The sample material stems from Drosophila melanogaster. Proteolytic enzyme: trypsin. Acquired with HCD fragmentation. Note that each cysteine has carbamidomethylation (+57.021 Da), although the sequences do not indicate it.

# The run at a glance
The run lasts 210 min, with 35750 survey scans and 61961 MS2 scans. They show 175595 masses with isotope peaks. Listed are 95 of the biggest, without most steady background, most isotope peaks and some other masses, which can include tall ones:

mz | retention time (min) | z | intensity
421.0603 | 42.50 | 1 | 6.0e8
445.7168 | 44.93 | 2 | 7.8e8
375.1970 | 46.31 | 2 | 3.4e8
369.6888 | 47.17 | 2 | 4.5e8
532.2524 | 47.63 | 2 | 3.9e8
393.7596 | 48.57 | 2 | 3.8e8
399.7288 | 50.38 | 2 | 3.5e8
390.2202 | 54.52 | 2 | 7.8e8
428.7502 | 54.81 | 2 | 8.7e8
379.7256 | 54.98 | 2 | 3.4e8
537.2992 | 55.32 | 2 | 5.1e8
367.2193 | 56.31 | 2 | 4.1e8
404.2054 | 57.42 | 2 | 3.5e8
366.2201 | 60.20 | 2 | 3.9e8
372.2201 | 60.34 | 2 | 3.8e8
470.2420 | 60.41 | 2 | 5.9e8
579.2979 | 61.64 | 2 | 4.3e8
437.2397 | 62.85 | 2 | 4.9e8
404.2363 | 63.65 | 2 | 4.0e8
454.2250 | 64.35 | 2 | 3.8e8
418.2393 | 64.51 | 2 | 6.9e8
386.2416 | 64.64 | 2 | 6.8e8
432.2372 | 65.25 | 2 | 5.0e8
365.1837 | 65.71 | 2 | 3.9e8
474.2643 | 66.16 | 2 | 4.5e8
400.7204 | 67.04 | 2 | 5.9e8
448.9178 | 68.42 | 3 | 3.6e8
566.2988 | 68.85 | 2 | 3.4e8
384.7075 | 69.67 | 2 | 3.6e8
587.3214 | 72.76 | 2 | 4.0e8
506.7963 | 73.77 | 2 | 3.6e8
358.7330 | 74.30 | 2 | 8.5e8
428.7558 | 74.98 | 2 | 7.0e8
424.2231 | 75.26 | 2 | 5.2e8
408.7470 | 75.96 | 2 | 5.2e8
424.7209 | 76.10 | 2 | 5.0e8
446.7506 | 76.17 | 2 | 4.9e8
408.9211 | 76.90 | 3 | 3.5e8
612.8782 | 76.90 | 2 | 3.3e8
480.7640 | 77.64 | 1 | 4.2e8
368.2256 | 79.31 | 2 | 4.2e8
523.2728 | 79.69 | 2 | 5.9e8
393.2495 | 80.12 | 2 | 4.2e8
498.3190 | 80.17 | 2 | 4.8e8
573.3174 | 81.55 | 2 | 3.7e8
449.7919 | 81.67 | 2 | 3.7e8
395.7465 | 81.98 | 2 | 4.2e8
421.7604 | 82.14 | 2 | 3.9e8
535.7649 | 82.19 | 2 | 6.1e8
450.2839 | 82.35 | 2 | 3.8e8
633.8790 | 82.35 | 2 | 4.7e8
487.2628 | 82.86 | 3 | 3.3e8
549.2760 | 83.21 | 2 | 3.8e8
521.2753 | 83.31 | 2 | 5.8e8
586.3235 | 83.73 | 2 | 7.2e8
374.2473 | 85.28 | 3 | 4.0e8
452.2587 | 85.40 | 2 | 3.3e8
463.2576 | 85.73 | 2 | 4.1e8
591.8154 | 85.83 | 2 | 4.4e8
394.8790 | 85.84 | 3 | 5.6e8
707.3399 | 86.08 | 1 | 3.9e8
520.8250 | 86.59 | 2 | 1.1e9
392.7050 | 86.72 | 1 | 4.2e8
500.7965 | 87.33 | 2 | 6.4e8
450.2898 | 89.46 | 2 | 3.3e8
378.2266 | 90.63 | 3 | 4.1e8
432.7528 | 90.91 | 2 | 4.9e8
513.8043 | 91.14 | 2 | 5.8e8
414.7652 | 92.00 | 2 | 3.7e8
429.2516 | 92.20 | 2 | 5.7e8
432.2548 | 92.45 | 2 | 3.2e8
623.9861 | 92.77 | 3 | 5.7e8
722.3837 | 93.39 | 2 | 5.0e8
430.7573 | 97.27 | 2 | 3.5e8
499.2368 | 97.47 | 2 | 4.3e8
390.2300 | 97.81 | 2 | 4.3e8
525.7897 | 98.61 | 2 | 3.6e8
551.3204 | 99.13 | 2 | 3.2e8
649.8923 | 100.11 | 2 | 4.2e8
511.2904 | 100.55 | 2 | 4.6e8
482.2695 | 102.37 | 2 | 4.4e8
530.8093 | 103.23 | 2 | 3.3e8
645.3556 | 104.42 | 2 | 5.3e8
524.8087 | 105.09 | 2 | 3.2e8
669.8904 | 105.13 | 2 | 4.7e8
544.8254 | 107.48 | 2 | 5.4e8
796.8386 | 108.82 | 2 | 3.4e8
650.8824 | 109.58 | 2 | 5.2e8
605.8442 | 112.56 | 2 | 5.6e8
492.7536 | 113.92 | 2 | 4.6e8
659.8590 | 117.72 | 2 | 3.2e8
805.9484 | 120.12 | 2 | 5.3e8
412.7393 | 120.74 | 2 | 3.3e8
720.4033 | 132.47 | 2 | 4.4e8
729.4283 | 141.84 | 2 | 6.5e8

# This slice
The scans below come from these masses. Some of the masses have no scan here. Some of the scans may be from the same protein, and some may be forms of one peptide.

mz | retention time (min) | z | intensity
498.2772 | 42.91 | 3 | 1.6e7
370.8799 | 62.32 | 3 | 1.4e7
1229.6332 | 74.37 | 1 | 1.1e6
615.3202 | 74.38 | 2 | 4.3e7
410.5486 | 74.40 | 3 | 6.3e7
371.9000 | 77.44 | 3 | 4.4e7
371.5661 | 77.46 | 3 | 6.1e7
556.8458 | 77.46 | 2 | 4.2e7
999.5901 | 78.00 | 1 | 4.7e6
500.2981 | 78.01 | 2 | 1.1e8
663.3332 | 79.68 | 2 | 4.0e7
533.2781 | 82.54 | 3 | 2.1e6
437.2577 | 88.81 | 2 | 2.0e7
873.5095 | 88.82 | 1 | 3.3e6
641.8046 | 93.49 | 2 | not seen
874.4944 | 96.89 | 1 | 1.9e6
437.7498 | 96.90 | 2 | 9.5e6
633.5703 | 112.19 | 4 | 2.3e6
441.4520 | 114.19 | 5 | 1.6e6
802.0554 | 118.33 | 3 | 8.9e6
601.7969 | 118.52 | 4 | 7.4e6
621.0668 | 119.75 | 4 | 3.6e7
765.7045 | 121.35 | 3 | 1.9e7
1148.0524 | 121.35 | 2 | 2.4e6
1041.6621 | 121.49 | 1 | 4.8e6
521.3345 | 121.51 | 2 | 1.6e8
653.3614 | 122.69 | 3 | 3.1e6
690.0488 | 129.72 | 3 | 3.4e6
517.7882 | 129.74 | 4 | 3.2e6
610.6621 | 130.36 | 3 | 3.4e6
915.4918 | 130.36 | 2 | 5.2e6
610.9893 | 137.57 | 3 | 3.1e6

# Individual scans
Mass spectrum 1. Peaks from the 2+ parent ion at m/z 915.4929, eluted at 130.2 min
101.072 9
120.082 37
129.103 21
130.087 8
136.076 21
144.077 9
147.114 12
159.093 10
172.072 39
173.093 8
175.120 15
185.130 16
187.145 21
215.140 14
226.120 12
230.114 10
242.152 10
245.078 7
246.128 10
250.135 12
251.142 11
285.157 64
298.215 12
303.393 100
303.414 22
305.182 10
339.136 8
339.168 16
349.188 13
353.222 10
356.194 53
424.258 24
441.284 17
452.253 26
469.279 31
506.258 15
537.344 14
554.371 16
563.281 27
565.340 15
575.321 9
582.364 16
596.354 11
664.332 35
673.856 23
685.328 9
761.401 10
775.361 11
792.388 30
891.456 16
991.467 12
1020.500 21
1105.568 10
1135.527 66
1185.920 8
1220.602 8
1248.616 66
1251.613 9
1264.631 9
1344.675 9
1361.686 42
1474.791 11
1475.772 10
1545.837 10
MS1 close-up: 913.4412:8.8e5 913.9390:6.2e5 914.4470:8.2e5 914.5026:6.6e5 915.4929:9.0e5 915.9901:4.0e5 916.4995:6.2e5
First choice: NGIALLIDEVQTGGGSTGK - 99%
Labelled peaks: 101.072 is immonium Q, 129.103 is y1-18, 130.087 is y1-17, 144.077 is a2, 147.114 is y1, 172.072 is b2, 185.130 is int IA, 230.114 is int QT, 242.152 is int GIA, 245.078 is int DE, 285.157 is b3, 298.215 is int IAL, 305.182 is y3, 339.168 is b4-17, 356.194 is b4, 441.284 is a5, 452.253 is b5-17, 469.279 is b5, 506.258 is y6, 554.371 is a6, 563.281 is y7, 565.340 is b6-17, 582.364 is b6, 664.332 is y8, 775.361 is y9-17, 792.388 is y9, 891.456 is y10, 1020.500 is y11, 1135.527 is y12, 1248.616 is y13, 1344.675 is y14-17, 1361.686 is y14, 1474.791 is y15

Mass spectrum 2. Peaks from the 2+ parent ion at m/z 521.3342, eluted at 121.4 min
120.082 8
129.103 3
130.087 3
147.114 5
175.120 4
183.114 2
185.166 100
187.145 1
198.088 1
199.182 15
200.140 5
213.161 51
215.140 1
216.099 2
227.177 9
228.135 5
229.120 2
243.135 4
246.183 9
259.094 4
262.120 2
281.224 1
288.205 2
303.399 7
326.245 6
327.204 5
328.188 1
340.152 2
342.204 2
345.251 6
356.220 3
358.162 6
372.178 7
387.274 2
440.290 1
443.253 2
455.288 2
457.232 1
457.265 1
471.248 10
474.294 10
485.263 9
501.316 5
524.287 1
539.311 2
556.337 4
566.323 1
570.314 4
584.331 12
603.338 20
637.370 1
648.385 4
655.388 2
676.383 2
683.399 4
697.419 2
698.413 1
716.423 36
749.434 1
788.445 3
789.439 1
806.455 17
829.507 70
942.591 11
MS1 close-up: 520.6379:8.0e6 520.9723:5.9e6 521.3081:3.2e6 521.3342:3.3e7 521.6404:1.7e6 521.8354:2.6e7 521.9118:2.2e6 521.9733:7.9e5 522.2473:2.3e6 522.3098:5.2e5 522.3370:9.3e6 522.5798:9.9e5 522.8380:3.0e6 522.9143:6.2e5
First choice: VLLLEEVVK - 99%
Labelled peaks: 129.103 is y1-18, 130.087 is y1-17, 147.114 is y1, 185.166 is a2, 199.182 is int LL-28, 213.161 is b2, 215.140 is int LE-28, 227.177 is int LL, 229.120 is int EV, 243.135 is int LE, 246.183 is y2, 259.094 is int EE, 326.245 is b3, 328.188 is int EVV, 340.152 is int EEV-18, 345.251 is y3, 356.220 is int LLE, 358.162 is int EEV, 372.178 is int LEE, 457.232 is int EEVV, 457.265 is y4-17, 471.248 is int LEEV, 474.294 is y4, 485.263 is int LLEE, 603.338 is y5, 697.419 is b6, 698.413 is y6-18, 716.423 is y6, 829.507 is y7, 942.591 is y8

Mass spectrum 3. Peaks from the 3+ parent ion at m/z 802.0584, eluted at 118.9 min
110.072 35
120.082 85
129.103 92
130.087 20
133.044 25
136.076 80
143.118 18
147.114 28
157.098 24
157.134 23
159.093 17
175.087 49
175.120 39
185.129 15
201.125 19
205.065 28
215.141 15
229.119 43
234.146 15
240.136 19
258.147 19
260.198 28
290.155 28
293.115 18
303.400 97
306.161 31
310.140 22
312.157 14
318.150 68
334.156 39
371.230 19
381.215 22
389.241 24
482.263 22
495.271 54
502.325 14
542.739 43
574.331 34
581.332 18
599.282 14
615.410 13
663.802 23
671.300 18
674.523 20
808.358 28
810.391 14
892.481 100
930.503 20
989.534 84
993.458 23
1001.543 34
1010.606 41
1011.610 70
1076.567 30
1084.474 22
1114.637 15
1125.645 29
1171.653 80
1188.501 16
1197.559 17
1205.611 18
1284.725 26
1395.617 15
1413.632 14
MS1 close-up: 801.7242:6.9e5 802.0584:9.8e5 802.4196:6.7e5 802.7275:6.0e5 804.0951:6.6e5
First choice: FWAHEHFELESPPDVVTFSK at M+2 - 99%
Labelled peaks: 110.072 is immonium H, 120.082 is immonium F, 129.103 is y1-18, 130.087 is y1-17, 147.114 is y1, 159.093 is immonium W, 234.146 is y2, 306.161 is a2, 310.140 is int PPD, 312.157 is int PDV, 334.156 is b2, 381.215 is y3, 482.263 is y4, 495.271 is y9^2, 542.739 is b8^2, 581.332 is y5, 599.282 is b9^2, 663.802 is b10^2, 671.300 is b5, 808.358 is b6, 892.481 is y8, 989.534 is y9, 1076.567 is y10, 1084.474 is b8, 1197.559 is b9, 1205.611 is y11, 1395.617 is b11-18, 1413.632 is b11

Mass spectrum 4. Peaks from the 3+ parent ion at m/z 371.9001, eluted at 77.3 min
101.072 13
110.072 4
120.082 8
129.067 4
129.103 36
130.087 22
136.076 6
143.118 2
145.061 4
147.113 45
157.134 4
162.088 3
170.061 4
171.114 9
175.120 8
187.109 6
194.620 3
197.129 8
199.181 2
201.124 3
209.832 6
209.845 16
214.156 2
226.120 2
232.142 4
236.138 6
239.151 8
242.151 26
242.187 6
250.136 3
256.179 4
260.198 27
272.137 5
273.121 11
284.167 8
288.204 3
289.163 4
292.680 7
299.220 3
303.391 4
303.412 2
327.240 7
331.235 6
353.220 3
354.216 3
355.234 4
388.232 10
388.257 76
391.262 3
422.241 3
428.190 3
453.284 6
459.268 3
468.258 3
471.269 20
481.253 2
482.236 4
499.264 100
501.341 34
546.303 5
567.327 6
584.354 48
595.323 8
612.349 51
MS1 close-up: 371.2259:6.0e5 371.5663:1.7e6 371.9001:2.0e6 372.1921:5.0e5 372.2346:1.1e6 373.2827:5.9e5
First choice: VRDQIIGALK at M+1 - 99%
Labelled peaks: 101.072 is immonium Q, 129.067 is int GA, 129.103 is y1-18, 130.087 is y1-17, 143.118 is int IG-28, 147.113 is y1, 171.114 is int IG, 214.156 is int QI-28, 239.151 is b2-17, 242.151 is int QI, 242.187 is y2-18, 250.136 is b4^2, 256.179 is b2, 260.198 is y2, 272.137 is int RD, 331.235 is y3, 354.216 is b6-18^2, 355.234 is int QII, 388.257 is y4, 471.269 is a4, 481.253 is b4-18, 482.236 is b4-17, 499.264 is b4, 501.341 is y5, 584.354 is a5, 595.323 is b5-17, 612.349 is b5

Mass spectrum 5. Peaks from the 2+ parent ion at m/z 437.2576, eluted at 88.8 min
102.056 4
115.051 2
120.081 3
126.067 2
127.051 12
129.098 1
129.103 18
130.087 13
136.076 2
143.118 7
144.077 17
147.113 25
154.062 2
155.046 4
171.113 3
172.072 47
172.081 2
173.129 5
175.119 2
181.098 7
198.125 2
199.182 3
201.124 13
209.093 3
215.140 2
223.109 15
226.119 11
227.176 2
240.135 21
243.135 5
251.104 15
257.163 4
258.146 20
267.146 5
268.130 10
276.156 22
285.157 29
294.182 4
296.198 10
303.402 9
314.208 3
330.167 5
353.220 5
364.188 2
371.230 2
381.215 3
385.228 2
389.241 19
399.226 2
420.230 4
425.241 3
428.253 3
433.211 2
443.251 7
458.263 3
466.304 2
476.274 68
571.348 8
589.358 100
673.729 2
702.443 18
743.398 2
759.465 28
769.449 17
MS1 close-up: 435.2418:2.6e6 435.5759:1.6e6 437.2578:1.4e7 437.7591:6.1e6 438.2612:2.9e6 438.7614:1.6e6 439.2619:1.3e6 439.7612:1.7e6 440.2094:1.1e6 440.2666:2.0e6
First choice: NGLLSLEK - 99%
Labelled peaks: 102.056 is immonium E, 129.103 is y1-18, 130.087 is y1-17, 143.118 is int GL-28, 144.077 is a2, 147.113 is y1, 154.062 is b2-18, 155.046 is b2-17, 171.113 is int GL, 172.072 is b2, 173.129 is int LS-28, 199.182 is int LL-28, 201.124 is int LS, 215.140 is int LE-28, 227.176 is int LL, 243.135 is int LE, 257.163 is a3, 258.146 is y2-18, 267.146 is b3-18, 268.130 is b3-17, 276.156 is y2, 285.157 is b3, 296.198 is int LLS-18, 314.208 is int LLS, 330.167 is int SLE, 371.230 is y3-18, 381.215 is b4-17, 389.241 is y3, 428.253 is prec-18^2, 443.251 is int LSLE, 458.263 is y4-18, 476.274 is y4, 571.348 is y5-18, 589.358 is y5, 702.443 is y6, 759.465 is y7

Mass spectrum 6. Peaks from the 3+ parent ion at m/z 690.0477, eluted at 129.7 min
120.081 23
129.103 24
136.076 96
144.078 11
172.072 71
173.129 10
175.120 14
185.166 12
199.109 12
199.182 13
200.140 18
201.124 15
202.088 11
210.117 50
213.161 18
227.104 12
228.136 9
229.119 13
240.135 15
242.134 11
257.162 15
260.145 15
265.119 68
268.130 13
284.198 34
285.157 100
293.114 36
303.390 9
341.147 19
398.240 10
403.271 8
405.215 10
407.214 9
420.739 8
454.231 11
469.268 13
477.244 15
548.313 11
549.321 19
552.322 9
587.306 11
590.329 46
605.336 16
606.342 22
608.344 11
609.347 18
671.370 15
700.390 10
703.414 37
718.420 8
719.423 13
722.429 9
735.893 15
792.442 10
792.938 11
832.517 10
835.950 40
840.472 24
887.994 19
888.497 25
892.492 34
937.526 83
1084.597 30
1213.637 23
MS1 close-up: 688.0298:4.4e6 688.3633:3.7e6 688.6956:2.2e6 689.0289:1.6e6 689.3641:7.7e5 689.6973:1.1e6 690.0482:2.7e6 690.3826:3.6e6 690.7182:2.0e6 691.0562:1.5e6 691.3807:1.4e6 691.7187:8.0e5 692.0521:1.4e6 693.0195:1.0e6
First choice: NGLLSLEKEFPHILNSTR - 99%
Labelled peaks: 120.081 is immonium F, 144.078 is a2, 172.072 is b2, 173.129 is int LS-28, 175.120 is y1, 200.140 is int LN-28, 201.124 is int LS, 228.136 is int LN, 257.162 is a3, 268.130 is b3-17, 284.198 is int GLL, 285.157 is b3, 398.240 is b4, 405.215 is int KEF, 420.739 is y7^2, 469.268 is y8^2, 477.244 is y4, 590.329 is y5, 671.370 is y11^2, 703.414 is y6, 735.893 is y12^2, 792.442 is y13^2, 792.938 is y13^2 13C, 835.950 is y14^2, 840.472 is y7, 892.492 is y15^2, 937.526 is y8, 1084.597 is y9, 1213.637 is y10

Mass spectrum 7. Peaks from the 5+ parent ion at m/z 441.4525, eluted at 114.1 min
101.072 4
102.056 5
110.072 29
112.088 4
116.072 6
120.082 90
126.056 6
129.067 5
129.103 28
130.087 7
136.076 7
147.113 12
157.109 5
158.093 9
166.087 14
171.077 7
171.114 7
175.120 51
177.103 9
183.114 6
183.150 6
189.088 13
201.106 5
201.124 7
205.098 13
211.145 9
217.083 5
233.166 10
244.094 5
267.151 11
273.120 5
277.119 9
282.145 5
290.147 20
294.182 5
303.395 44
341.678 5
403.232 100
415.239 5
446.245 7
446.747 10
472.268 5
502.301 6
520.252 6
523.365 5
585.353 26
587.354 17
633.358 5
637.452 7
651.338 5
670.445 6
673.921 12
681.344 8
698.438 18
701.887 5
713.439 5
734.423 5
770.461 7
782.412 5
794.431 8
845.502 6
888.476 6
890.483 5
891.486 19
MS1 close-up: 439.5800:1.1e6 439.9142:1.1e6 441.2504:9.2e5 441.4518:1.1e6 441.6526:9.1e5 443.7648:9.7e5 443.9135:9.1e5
First choice: FRPALIFKEYHANIVLDR at M+1 - 99%
Labelled peaks: 102.056 is immonium E, 110.072 is immonium H, 112.088 is immonium R-17, 120.082 is immonium F, 136.076 is immonium Y, 157.109 is y1-18, 158.093 is y1-17, 175.120 is y1, 273.120 is y2-17, 290.147 is y2, 403.232 is y3, 472.268 is b4, 502.301 is y4, 585.353 is b5, 633.358 is b10^2, 670.445 is a6, 698.438 is b6, 701.887 is b11^2, 794.431 is b13^2, 845.502 is b7

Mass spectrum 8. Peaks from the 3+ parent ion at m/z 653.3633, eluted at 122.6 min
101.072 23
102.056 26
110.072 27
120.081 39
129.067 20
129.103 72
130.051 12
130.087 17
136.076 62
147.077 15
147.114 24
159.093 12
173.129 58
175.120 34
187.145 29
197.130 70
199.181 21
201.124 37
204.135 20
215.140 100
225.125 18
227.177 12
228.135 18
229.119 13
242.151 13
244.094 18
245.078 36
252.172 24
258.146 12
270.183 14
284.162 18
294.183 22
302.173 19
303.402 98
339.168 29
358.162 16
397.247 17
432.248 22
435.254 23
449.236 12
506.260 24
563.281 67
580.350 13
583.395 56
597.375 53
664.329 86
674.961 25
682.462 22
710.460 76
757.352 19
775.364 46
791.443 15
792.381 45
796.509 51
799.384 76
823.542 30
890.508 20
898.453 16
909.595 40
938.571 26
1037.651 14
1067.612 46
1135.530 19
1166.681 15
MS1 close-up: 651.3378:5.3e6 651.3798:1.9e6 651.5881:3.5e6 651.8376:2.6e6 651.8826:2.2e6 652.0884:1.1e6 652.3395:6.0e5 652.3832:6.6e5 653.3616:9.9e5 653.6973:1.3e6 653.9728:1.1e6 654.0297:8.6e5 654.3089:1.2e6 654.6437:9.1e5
Against scan 1, the neutral mass is about 128.10 Da heavier. Shared peaks include scan 1's y1, y6, y7, y8, y9 and y12. Moved by the same mass: scan 1's b5 to 597.375 (b6 here), b6 to 710.460 (b7 here).
First choice: KNGIALLIDEVQTGGGSTGK - 90%
Labelled peaks: 101.072 is immonium Q, 102.056 is immonium E, 129.103 is y1-18, 130.087 is y1-17, 147.114 is y1, 204.135 is y2, 225.125 is y5^2, 242.151 is int GIA, 358.162 is int IDE, 449.236 is y5, 506.260 is y6, 563.281 is y7, 580.350 is b6-17, 597.375 is b6, 664.329 is y8, 682.462 is a7, 710.460 is b7, 775.364 is y9-17, 792.381 is y9, 823.542 is b8, 938.571 is b9, 1067.612 is b10, 1135.530 is y12, 1166.681 is b11

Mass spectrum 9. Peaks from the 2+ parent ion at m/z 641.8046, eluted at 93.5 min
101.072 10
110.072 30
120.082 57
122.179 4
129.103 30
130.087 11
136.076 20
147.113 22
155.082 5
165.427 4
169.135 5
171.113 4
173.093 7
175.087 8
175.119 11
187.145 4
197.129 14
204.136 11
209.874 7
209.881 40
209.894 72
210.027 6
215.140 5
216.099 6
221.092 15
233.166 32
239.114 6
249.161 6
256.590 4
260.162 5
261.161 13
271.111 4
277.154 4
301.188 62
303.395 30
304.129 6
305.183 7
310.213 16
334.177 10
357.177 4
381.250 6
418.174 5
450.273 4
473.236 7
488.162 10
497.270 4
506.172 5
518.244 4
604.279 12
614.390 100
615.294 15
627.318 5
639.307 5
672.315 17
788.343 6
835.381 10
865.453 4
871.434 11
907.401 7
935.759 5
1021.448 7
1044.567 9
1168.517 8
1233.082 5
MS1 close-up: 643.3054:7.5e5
First choice: IFNTW[Oxidation]MGDPGK at M+1 - 80%; alternatively IFNTWM[Oxidation]GDPGK at M+1 - 15%
Labelled peaks for the first candidate: 120.082 is immonium F, 129.103 is y1-18, 130.087 is y1-17, 147.113 is y1, 204.136 is y2, 233.166 is a2, 261.161 is b2, 301.188 is y3, 418.174 is int NTW[Oxidation], 473.236 is y5, 506.172 is int W[Oxidation]MGD, 604.279 is y6, 788.343 is y7-18, 907.401 is y8, 1021.448 is y9, 1168.517 is y10

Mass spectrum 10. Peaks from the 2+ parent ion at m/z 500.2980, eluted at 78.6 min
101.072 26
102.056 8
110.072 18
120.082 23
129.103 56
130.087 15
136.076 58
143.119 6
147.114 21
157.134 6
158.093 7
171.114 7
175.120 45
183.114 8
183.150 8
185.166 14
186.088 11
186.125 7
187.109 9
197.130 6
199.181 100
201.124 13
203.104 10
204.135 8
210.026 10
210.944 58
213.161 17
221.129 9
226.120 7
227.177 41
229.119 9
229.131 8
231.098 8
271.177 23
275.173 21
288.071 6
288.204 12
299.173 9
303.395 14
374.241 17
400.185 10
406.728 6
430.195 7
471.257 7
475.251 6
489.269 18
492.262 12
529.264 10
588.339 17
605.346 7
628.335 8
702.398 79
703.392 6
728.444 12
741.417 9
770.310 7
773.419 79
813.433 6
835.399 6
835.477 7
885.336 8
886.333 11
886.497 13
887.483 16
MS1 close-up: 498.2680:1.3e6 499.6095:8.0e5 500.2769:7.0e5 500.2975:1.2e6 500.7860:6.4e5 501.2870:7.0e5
First choice: LLANVDVAGK - 99%
Labelled peaks: 129.103 is y1-18, 130.087 is y1-17, 147.114 is y1, 186.125 is y2-18, 187.109 is y2-17, 199.181 is a2, 204.135 is y2, 227.177 is b2, 275.173 is y3, 299.173 is int LAN, 374.241 is y4, 400.185 is int ANVD, 471.257 is y5-18, 489.269 is y5, 588.339 is y6, 773.419 is y8, 835.477 is b9-18, 886.497 is y9

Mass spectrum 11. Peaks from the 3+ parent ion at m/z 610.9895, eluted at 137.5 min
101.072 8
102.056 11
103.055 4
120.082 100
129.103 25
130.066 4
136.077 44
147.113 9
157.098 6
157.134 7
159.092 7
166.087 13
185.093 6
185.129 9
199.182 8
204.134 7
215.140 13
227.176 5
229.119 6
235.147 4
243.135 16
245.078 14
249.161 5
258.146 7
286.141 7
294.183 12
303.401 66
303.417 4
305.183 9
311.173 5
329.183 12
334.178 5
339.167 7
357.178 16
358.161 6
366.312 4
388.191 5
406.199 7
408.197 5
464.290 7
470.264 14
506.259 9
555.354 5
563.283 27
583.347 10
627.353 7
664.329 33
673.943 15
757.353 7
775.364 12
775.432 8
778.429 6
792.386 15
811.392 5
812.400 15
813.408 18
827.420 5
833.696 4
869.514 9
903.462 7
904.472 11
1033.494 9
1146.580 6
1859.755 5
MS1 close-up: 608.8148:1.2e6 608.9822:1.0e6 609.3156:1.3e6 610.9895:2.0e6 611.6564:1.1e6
Against scan 1, this peptide measures about 0.98 Da heavier. Recurring here: scan 1's y1, y3, y6, y7, y8 and y9. Shifted by that mass: that scan's b3 to 286.141, b4 to 357.178, b5 to 470.264, b6 to 583.347.
First choice: N[Deamidated]GIALLIDEVQTGGGSTGK - 95%
Labelled peaks: 101.072 is immonium Q, 102.056 is immonium E, 129.103 is y1-18, 147.113 is y1, 204.134 is y2, 258.146 is a3, 286.141 is b3, 305.183 is y3, 329.183 is a4, 339.167 is b4-18, 357.178 is b4, 358.161 is int IDE, 470.264 is b5, 506.259 is y6, 555.354 is a6, 563.283 is y7, 583.347 is b6, 664.329 is y8, 775.364 is y9-17, 792.386 is y9

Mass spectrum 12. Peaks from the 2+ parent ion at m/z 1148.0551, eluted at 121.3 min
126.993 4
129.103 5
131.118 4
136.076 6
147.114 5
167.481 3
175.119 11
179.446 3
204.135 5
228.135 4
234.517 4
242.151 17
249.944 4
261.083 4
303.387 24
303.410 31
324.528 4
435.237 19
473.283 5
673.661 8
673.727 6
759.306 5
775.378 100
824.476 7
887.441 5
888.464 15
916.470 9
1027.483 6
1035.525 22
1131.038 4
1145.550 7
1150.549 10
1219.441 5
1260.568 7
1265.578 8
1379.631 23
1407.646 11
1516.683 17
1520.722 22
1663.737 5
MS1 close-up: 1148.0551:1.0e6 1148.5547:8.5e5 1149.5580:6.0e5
First choice: LQLGGYFHNDDFIPNEPYR - 99%
Labelled peaks: 136.076 is immonium Y, 175.119 is y1, 228.135 is int LGG, 242.151 is b2, 435.237 is y3, 775.378 is y6, 888.464 is y7, 916.470 is b8, 1027.483 is y17^2, 1035.525 is y8, 1145.550 is b10, 1150.549 is y9, 1260.568 is b11, 1265.578 is y10, 1379.631 is y11, 1407.646 is b12, 1516.683 is y12, 1520.722 is b13, 1663.737 is y13

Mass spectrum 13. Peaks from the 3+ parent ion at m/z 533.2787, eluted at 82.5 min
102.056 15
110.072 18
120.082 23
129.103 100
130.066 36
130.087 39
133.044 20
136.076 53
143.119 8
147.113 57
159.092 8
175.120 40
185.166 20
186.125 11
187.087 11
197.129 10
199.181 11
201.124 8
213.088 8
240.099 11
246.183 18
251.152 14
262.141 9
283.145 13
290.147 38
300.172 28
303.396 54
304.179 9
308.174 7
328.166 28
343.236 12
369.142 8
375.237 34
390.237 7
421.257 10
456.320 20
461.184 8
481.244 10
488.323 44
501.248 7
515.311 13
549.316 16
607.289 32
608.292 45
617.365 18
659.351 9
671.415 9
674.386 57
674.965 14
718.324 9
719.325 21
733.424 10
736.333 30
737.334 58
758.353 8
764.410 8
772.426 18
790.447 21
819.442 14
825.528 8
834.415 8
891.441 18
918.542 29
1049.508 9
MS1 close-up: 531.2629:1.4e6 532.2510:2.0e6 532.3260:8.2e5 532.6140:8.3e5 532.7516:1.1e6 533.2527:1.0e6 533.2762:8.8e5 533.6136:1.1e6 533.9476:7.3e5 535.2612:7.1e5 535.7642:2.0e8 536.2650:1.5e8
First choice: LHGIQTGGCGEISIR - 99%
Labelled peaks: 102.056 is immonium E, 110.072 is immonium H, 133.044 is immonium C(cam), 175.120 is y1, 251.152 is b2, 308.174 is b3, 375.237 is y3, 421.257 is b4, 488.323 is y4, 549.316 is b5, 617.365 is y5, 674.386 is y6, 764.410 is b8, 834.415 is y7, 891.441 is y8, 1049.508 is y10

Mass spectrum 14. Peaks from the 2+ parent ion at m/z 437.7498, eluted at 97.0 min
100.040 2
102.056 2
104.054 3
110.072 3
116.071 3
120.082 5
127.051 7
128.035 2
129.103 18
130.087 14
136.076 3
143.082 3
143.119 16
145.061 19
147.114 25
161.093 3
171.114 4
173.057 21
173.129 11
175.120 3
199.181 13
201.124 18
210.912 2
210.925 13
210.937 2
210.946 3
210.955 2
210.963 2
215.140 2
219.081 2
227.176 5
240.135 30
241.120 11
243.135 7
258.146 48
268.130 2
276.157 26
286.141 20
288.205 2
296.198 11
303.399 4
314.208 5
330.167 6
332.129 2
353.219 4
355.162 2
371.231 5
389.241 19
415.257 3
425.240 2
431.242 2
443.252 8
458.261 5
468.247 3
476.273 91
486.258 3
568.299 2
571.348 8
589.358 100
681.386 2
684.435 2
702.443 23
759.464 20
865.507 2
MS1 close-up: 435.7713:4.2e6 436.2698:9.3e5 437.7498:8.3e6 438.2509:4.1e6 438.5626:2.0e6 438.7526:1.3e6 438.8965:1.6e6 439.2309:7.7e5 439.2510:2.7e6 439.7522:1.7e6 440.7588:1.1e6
Relative to scan 5, the neutral mass is about 0.98 Da heavier. The peaks in common include that scan's y1, y2, y3, y4, y5, y6 and y7. Moved by the same mass: that scan's b2 to 173.057, b3 to 286.141.
First choice: N[Deamidated]GLLSLEK - 99%
Labelled peaks: 102.056 is immonium E, 129.103 is y1-18, 130.087 is y1-17, 143.119 is int GL-28, 145.061 is a2, 147.114 is y1, 171.114 is int GL, 173.057 is b2, 173.129 is int LS-28, 199.181 is int LL-28, 201.124 is int LS, 215.140 is int LE-28, 227.176 is int LL, 243.135 is int LE, 258.146 is a3, 268.130 is b3-18, 276.157 is y2, 286.141 is b3, 296.198 is int LLS-18, 314.208 is int LLS, 330.167 is int SLE, 371.231 is y3-18, 389.241 is y3, 443.252 is int LSLE, 458.261 is y4-18, 468.247 is b5-18, 476.273 is y4, 486.258 is b5, 571.348 is y5-18, 589.358 is y5, 684.435 is y6-18, 702.443 is y6, 759.464 is y7

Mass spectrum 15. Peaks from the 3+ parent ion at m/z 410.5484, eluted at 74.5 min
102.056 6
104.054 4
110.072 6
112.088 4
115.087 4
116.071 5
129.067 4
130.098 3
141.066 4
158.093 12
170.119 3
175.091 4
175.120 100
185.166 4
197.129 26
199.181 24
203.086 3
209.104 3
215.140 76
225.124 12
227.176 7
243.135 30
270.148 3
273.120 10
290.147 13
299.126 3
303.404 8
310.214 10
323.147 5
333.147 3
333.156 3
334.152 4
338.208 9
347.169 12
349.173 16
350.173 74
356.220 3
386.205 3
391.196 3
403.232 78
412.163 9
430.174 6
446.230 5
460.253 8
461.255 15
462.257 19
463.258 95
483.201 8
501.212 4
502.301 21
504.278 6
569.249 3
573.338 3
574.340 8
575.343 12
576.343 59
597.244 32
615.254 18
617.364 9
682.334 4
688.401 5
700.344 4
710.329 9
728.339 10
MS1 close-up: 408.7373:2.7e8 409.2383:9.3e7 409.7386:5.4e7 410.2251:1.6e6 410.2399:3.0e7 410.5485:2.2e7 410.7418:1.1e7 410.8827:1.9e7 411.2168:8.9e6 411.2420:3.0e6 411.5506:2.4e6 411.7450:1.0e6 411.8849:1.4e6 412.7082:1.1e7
First choice: EYHANIVLDR - 99%
Labelled peaks: 102.056 is a1, 110.072 is immonium H, 112.088 is immonium R-17, 158.093 is y1-17, 175.120 is y1, 273.120 is y2-17, 290.147 is y2, 299.126 is b5-18^2, 323.147 is int HAN, 386.205 is y3-17, 403.232 is y3, 412.163 is b3-18, 430.174 is b3, 483.201 is b4-18, 501.212 is b4, 502.301 is y4, 597.244 is b5-18, 615.254 is b5, 700.344 is a6, 710.329 is b6-18, 728.339 is b6

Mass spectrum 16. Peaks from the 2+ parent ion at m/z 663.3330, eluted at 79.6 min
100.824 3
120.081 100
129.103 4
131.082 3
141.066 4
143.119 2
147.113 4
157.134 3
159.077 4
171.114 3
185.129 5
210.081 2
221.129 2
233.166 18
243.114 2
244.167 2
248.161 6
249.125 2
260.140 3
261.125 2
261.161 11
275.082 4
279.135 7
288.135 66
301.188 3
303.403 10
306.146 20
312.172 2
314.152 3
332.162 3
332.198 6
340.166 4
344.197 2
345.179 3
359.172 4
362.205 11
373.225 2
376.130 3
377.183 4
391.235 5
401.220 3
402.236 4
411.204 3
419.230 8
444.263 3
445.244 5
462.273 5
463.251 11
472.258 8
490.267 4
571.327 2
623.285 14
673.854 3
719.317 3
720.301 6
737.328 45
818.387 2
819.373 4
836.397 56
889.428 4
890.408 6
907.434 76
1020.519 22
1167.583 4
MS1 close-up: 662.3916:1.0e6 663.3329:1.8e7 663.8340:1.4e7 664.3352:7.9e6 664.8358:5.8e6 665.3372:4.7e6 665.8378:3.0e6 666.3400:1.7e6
First choice: GTFLAVNCTNTK - 99%
Labelled peaks: 120.081 is immonium F, 129.103 is y1-18, 131.082 is a2, 141.066 is b2-18, 143.119 is int AV-28, 147.113 is y1, 157.134 is int LA-28, 159.077 is b2, 171.114 is int AV, 185.129 is int LA, 221.129 is int TF-28, 233.166 is int FL-28, 248.161 is y2, 249.125 is int TF, 261.161 is int FL, 275.082 is int NC, 288.135 is b3-18, 306.146 is b3, 332.198 is int FLA, 344.197 is y3-18, 345.179 is y3-17, 362.205 is y3, 376.130 is int NCT, 391.235 is a4, 401.220 is b4-18, 419.230 is b4, 445.244 is y4-18, 462.273 is a5, 463.251 is y4, 472.258 is b5-18, 490.267 is b5, 571.327 is b6-18, 623.285 is y5, 719.317 is y6-18, 720.301 is y6-17, 737.328 is y6, 818.387 is y7-18, 819.373 is y7-17, 836.397 is y7, 889.428 is y8-18, 890.408 is y8-17, 907.434 is y8, 1020.519 is y9, 1167.583 is y10

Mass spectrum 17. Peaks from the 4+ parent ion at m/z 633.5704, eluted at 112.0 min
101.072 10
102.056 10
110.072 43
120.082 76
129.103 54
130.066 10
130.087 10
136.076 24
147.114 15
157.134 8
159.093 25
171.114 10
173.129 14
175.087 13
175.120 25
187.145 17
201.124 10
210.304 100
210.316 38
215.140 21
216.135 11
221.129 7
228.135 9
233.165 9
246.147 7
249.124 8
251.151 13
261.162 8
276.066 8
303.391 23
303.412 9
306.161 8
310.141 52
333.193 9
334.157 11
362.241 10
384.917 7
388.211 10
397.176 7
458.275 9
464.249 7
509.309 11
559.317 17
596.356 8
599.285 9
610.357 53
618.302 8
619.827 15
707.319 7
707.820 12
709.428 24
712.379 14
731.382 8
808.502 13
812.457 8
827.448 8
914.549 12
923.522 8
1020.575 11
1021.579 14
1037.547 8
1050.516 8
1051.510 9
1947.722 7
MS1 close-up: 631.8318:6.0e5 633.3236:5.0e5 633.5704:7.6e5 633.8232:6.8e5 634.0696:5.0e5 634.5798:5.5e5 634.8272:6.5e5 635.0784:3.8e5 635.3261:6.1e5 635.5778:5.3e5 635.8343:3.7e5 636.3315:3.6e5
First choice: FWAHEHFELESPPDVVTFSKK at M+1 - 99%
Labelled peaks: 102.056 is immonium E, 110.072 is immonium H, 120.082 is immonium F, 129.103 is y1-18, 130.087 is y1-17, 147.114 is y1, 159.093 is immonium W, 306.161 is a2, 310.141 is int PPD, 334.157 is b2, 362.241 is y3, 397.176 is int SPPD, 464.249 is int TFSK, 509.309 is y4, 559.317 is y10^2, 599.285 is b9^2, 610.357 is y5, 707.319 is b11^2, 707.820 is b11^2 13C, 709.428 is y6, 808.502 is y7, 923.522 is y8, 1020.575 is y9, 1021.579 is y9 13C

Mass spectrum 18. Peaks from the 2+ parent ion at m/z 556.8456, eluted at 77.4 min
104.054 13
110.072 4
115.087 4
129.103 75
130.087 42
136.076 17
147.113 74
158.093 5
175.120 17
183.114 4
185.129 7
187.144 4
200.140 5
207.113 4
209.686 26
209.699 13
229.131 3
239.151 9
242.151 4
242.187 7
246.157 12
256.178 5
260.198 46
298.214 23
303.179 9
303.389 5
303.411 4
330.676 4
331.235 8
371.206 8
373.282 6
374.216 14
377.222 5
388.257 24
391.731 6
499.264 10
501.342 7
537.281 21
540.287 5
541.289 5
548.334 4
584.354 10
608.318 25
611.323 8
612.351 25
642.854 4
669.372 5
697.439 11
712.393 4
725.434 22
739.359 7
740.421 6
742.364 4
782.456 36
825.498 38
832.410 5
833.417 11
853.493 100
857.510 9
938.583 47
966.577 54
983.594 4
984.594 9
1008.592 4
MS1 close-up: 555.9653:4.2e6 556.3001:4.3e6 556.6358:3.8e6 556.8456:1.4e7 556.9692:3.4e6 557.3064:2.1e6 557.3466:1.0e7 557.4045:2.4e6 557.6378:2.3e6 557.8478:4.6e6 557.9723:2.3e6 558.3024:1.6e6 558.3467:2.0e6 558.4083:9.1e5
First choice: VRDQIIGALK - 99%
Labelled peaks: 129.103 is y1-18, 130.087 is y1-17, 147.113 is y1, 185.129 is int AL, 239.151 is b2-17, 242.151 is int QI, 242.187 is y2-18, 256.178 is b2, 260.198 is y2, 331.235 is y3, 371.206 is b3, 388.257 is y4, 391.731 is b7^2, 499.264 is b4, 501.342 is y5, 548.334 is prec-17^2, 584.354 is a5, 612.351 is b5, 697.439 is a6, 725.434 is b6, 782.456 is b7, 825.498 is a8, 853.493 is b8, 857.510 is y8, 938.583 is a9, 966.577 is b9

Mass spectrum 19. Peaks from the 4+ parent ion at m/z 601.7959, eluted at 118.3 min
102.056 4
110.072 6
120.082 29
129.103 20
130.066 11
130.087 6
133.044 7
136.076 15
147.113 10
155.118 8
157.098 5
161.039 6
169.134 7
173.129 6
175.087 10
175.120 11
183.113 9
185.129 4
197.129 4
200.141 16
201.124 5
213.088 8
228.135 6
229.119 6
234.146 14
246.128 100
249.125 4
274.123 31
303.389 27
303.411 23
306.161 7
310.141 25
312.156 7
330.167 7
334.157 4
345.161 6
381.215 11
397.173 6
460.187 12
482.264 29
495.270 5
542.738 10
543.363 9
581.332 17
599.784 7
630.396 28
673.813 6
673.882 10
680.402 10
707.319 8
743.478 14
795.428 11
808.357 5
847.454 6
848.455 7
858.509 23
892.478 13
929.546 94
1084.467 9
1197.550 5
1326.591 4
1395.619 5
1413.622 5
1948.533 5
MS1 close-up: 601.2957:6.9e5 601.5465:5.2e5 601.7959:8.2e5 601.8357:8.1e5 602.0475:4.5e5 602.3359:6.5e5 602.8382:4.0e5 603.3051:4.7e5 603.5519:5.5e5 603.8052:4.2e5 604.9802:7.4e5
First choice: FWAHEHFELESPPDVVTFSK at M+2 - 99%
Labelled peaks: 102.056 is immonium E, 110.072 is immonium H, 120.082 is immonium F, 129.103 is y1-18, 130.087 is y1-17, 147.113 is y1, 234.146 is y2, 306.161 is a2, 310.141 is int PPD, 312.156 is int PDV, 330.167 is int LES, 334.157 is b2, 381.215 is y3, 397.173 is int SPPD, 482.264 is y4, 495.270 is y9^2, 542.738 is b8^2, 581.332 is y5, 680.402 is y6, 707.319 is b11^2, 795.428 is y7, 808.357 is b6, 892.478 is y8, 1084.467 is b8, 1197.550 is b9, 1326.591 is b10, 1395.619 is b11-18, 1413.622 is b11

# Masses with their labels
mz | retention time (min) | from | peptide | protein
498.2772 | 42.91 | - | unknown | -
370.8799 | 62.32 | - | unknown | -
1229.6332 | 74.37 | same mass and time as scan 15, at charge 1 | EYHANIVLDR | Gabat
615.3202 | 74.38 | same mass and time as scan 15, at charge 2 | EYHANIVLDR | Gabat
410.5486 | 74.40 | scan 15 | EYHANIVLDR | Gabat
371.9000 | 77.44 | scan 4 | VRDQIIGALK at M+1 | Gabat
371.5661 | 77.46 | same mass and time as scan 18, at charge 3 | VRDQIIGALK | Gabat
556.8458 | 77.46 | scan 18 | VRDQIIGALK | Gabat
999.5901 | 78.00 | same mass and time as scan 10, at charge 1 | LLANVDVAGK | Gabat
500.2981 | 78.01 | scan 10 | LLANVDVAGK | Gabat
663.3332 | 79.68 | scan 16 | GTFLAVNCTNTK | Gabat
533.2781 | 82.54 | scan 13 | LHGIQTGGCGEISIR | Gabat
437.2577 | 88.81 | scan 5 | NGLLSLEK | Gabat
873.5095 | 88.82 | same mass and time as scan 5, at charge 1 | NGLLSLEK | Gabat
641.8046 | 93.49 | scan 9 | IFNTW[Oxidation]MGDPGK at M+1 (site uncertain) | Gabat
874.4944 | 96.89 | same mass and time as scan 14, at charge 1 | N[Deamidated]GLLSLEK | Gabat
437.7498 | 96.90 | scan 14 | N[Deamidated]GLLSLEK | Gabat
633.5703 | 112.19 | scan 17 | FWAHEHFELESPPDVVTFSKK at M+1 | Gabat
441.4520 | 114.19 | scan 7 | FRPALIFKEYHANIVLDR at M+1 | Gabat
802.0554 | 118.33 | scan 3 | FWAHEHFELESPPDVVTFSK at M+2 | Gabat
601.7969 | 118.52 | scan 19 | FWAHEHFELESPPDVVTFSK at M+2 | Gabat
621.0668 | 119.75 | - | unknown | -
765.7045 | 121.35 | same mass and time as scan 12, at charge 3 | LQLGGYFHNDDFIPNEPYR | Gabat
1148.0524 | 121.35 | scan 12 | LQLGGYFHNDDFIPNEPYR | Gabat
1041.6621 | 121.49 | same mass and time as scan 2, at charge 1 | VLLLEEVVK | Gabat
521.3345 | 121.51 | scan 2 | VLLLEEVVK | Gabat
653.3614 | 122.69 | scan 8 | KNGIALLIDEVQTGGGSTGK | Gabat
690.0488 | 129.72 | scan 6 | NGLLSLEKEFPHILNSTR | Gabat
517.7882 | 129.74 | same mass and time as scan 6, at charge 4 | NGLLSLEKEFPHILNSTR | Gabat
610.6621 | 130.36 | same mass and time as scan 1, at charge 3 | NGIALLIDEVQTGGGSTGK | Gabat
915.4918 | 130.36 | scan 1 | NGIALLIDEVQTGGGSTGK | Gabat
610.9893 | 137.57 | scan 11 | N[Deamidated]GIALLIDEVQTGGGSTGK | Gabat

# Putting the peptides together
- Scans 1, 2, 3, 4, 5, 6, 7, 8, 9, 10, 11, 12, 13, 14, 15, 16, 17, 18 and 19: 15 peptides of (S)-3-amino-2-methylpropionate transaminase (Gabat, Q8MYV0). These scans cover residues 305-384, 391-400, 404-421 and 424-478 of its 486 residues.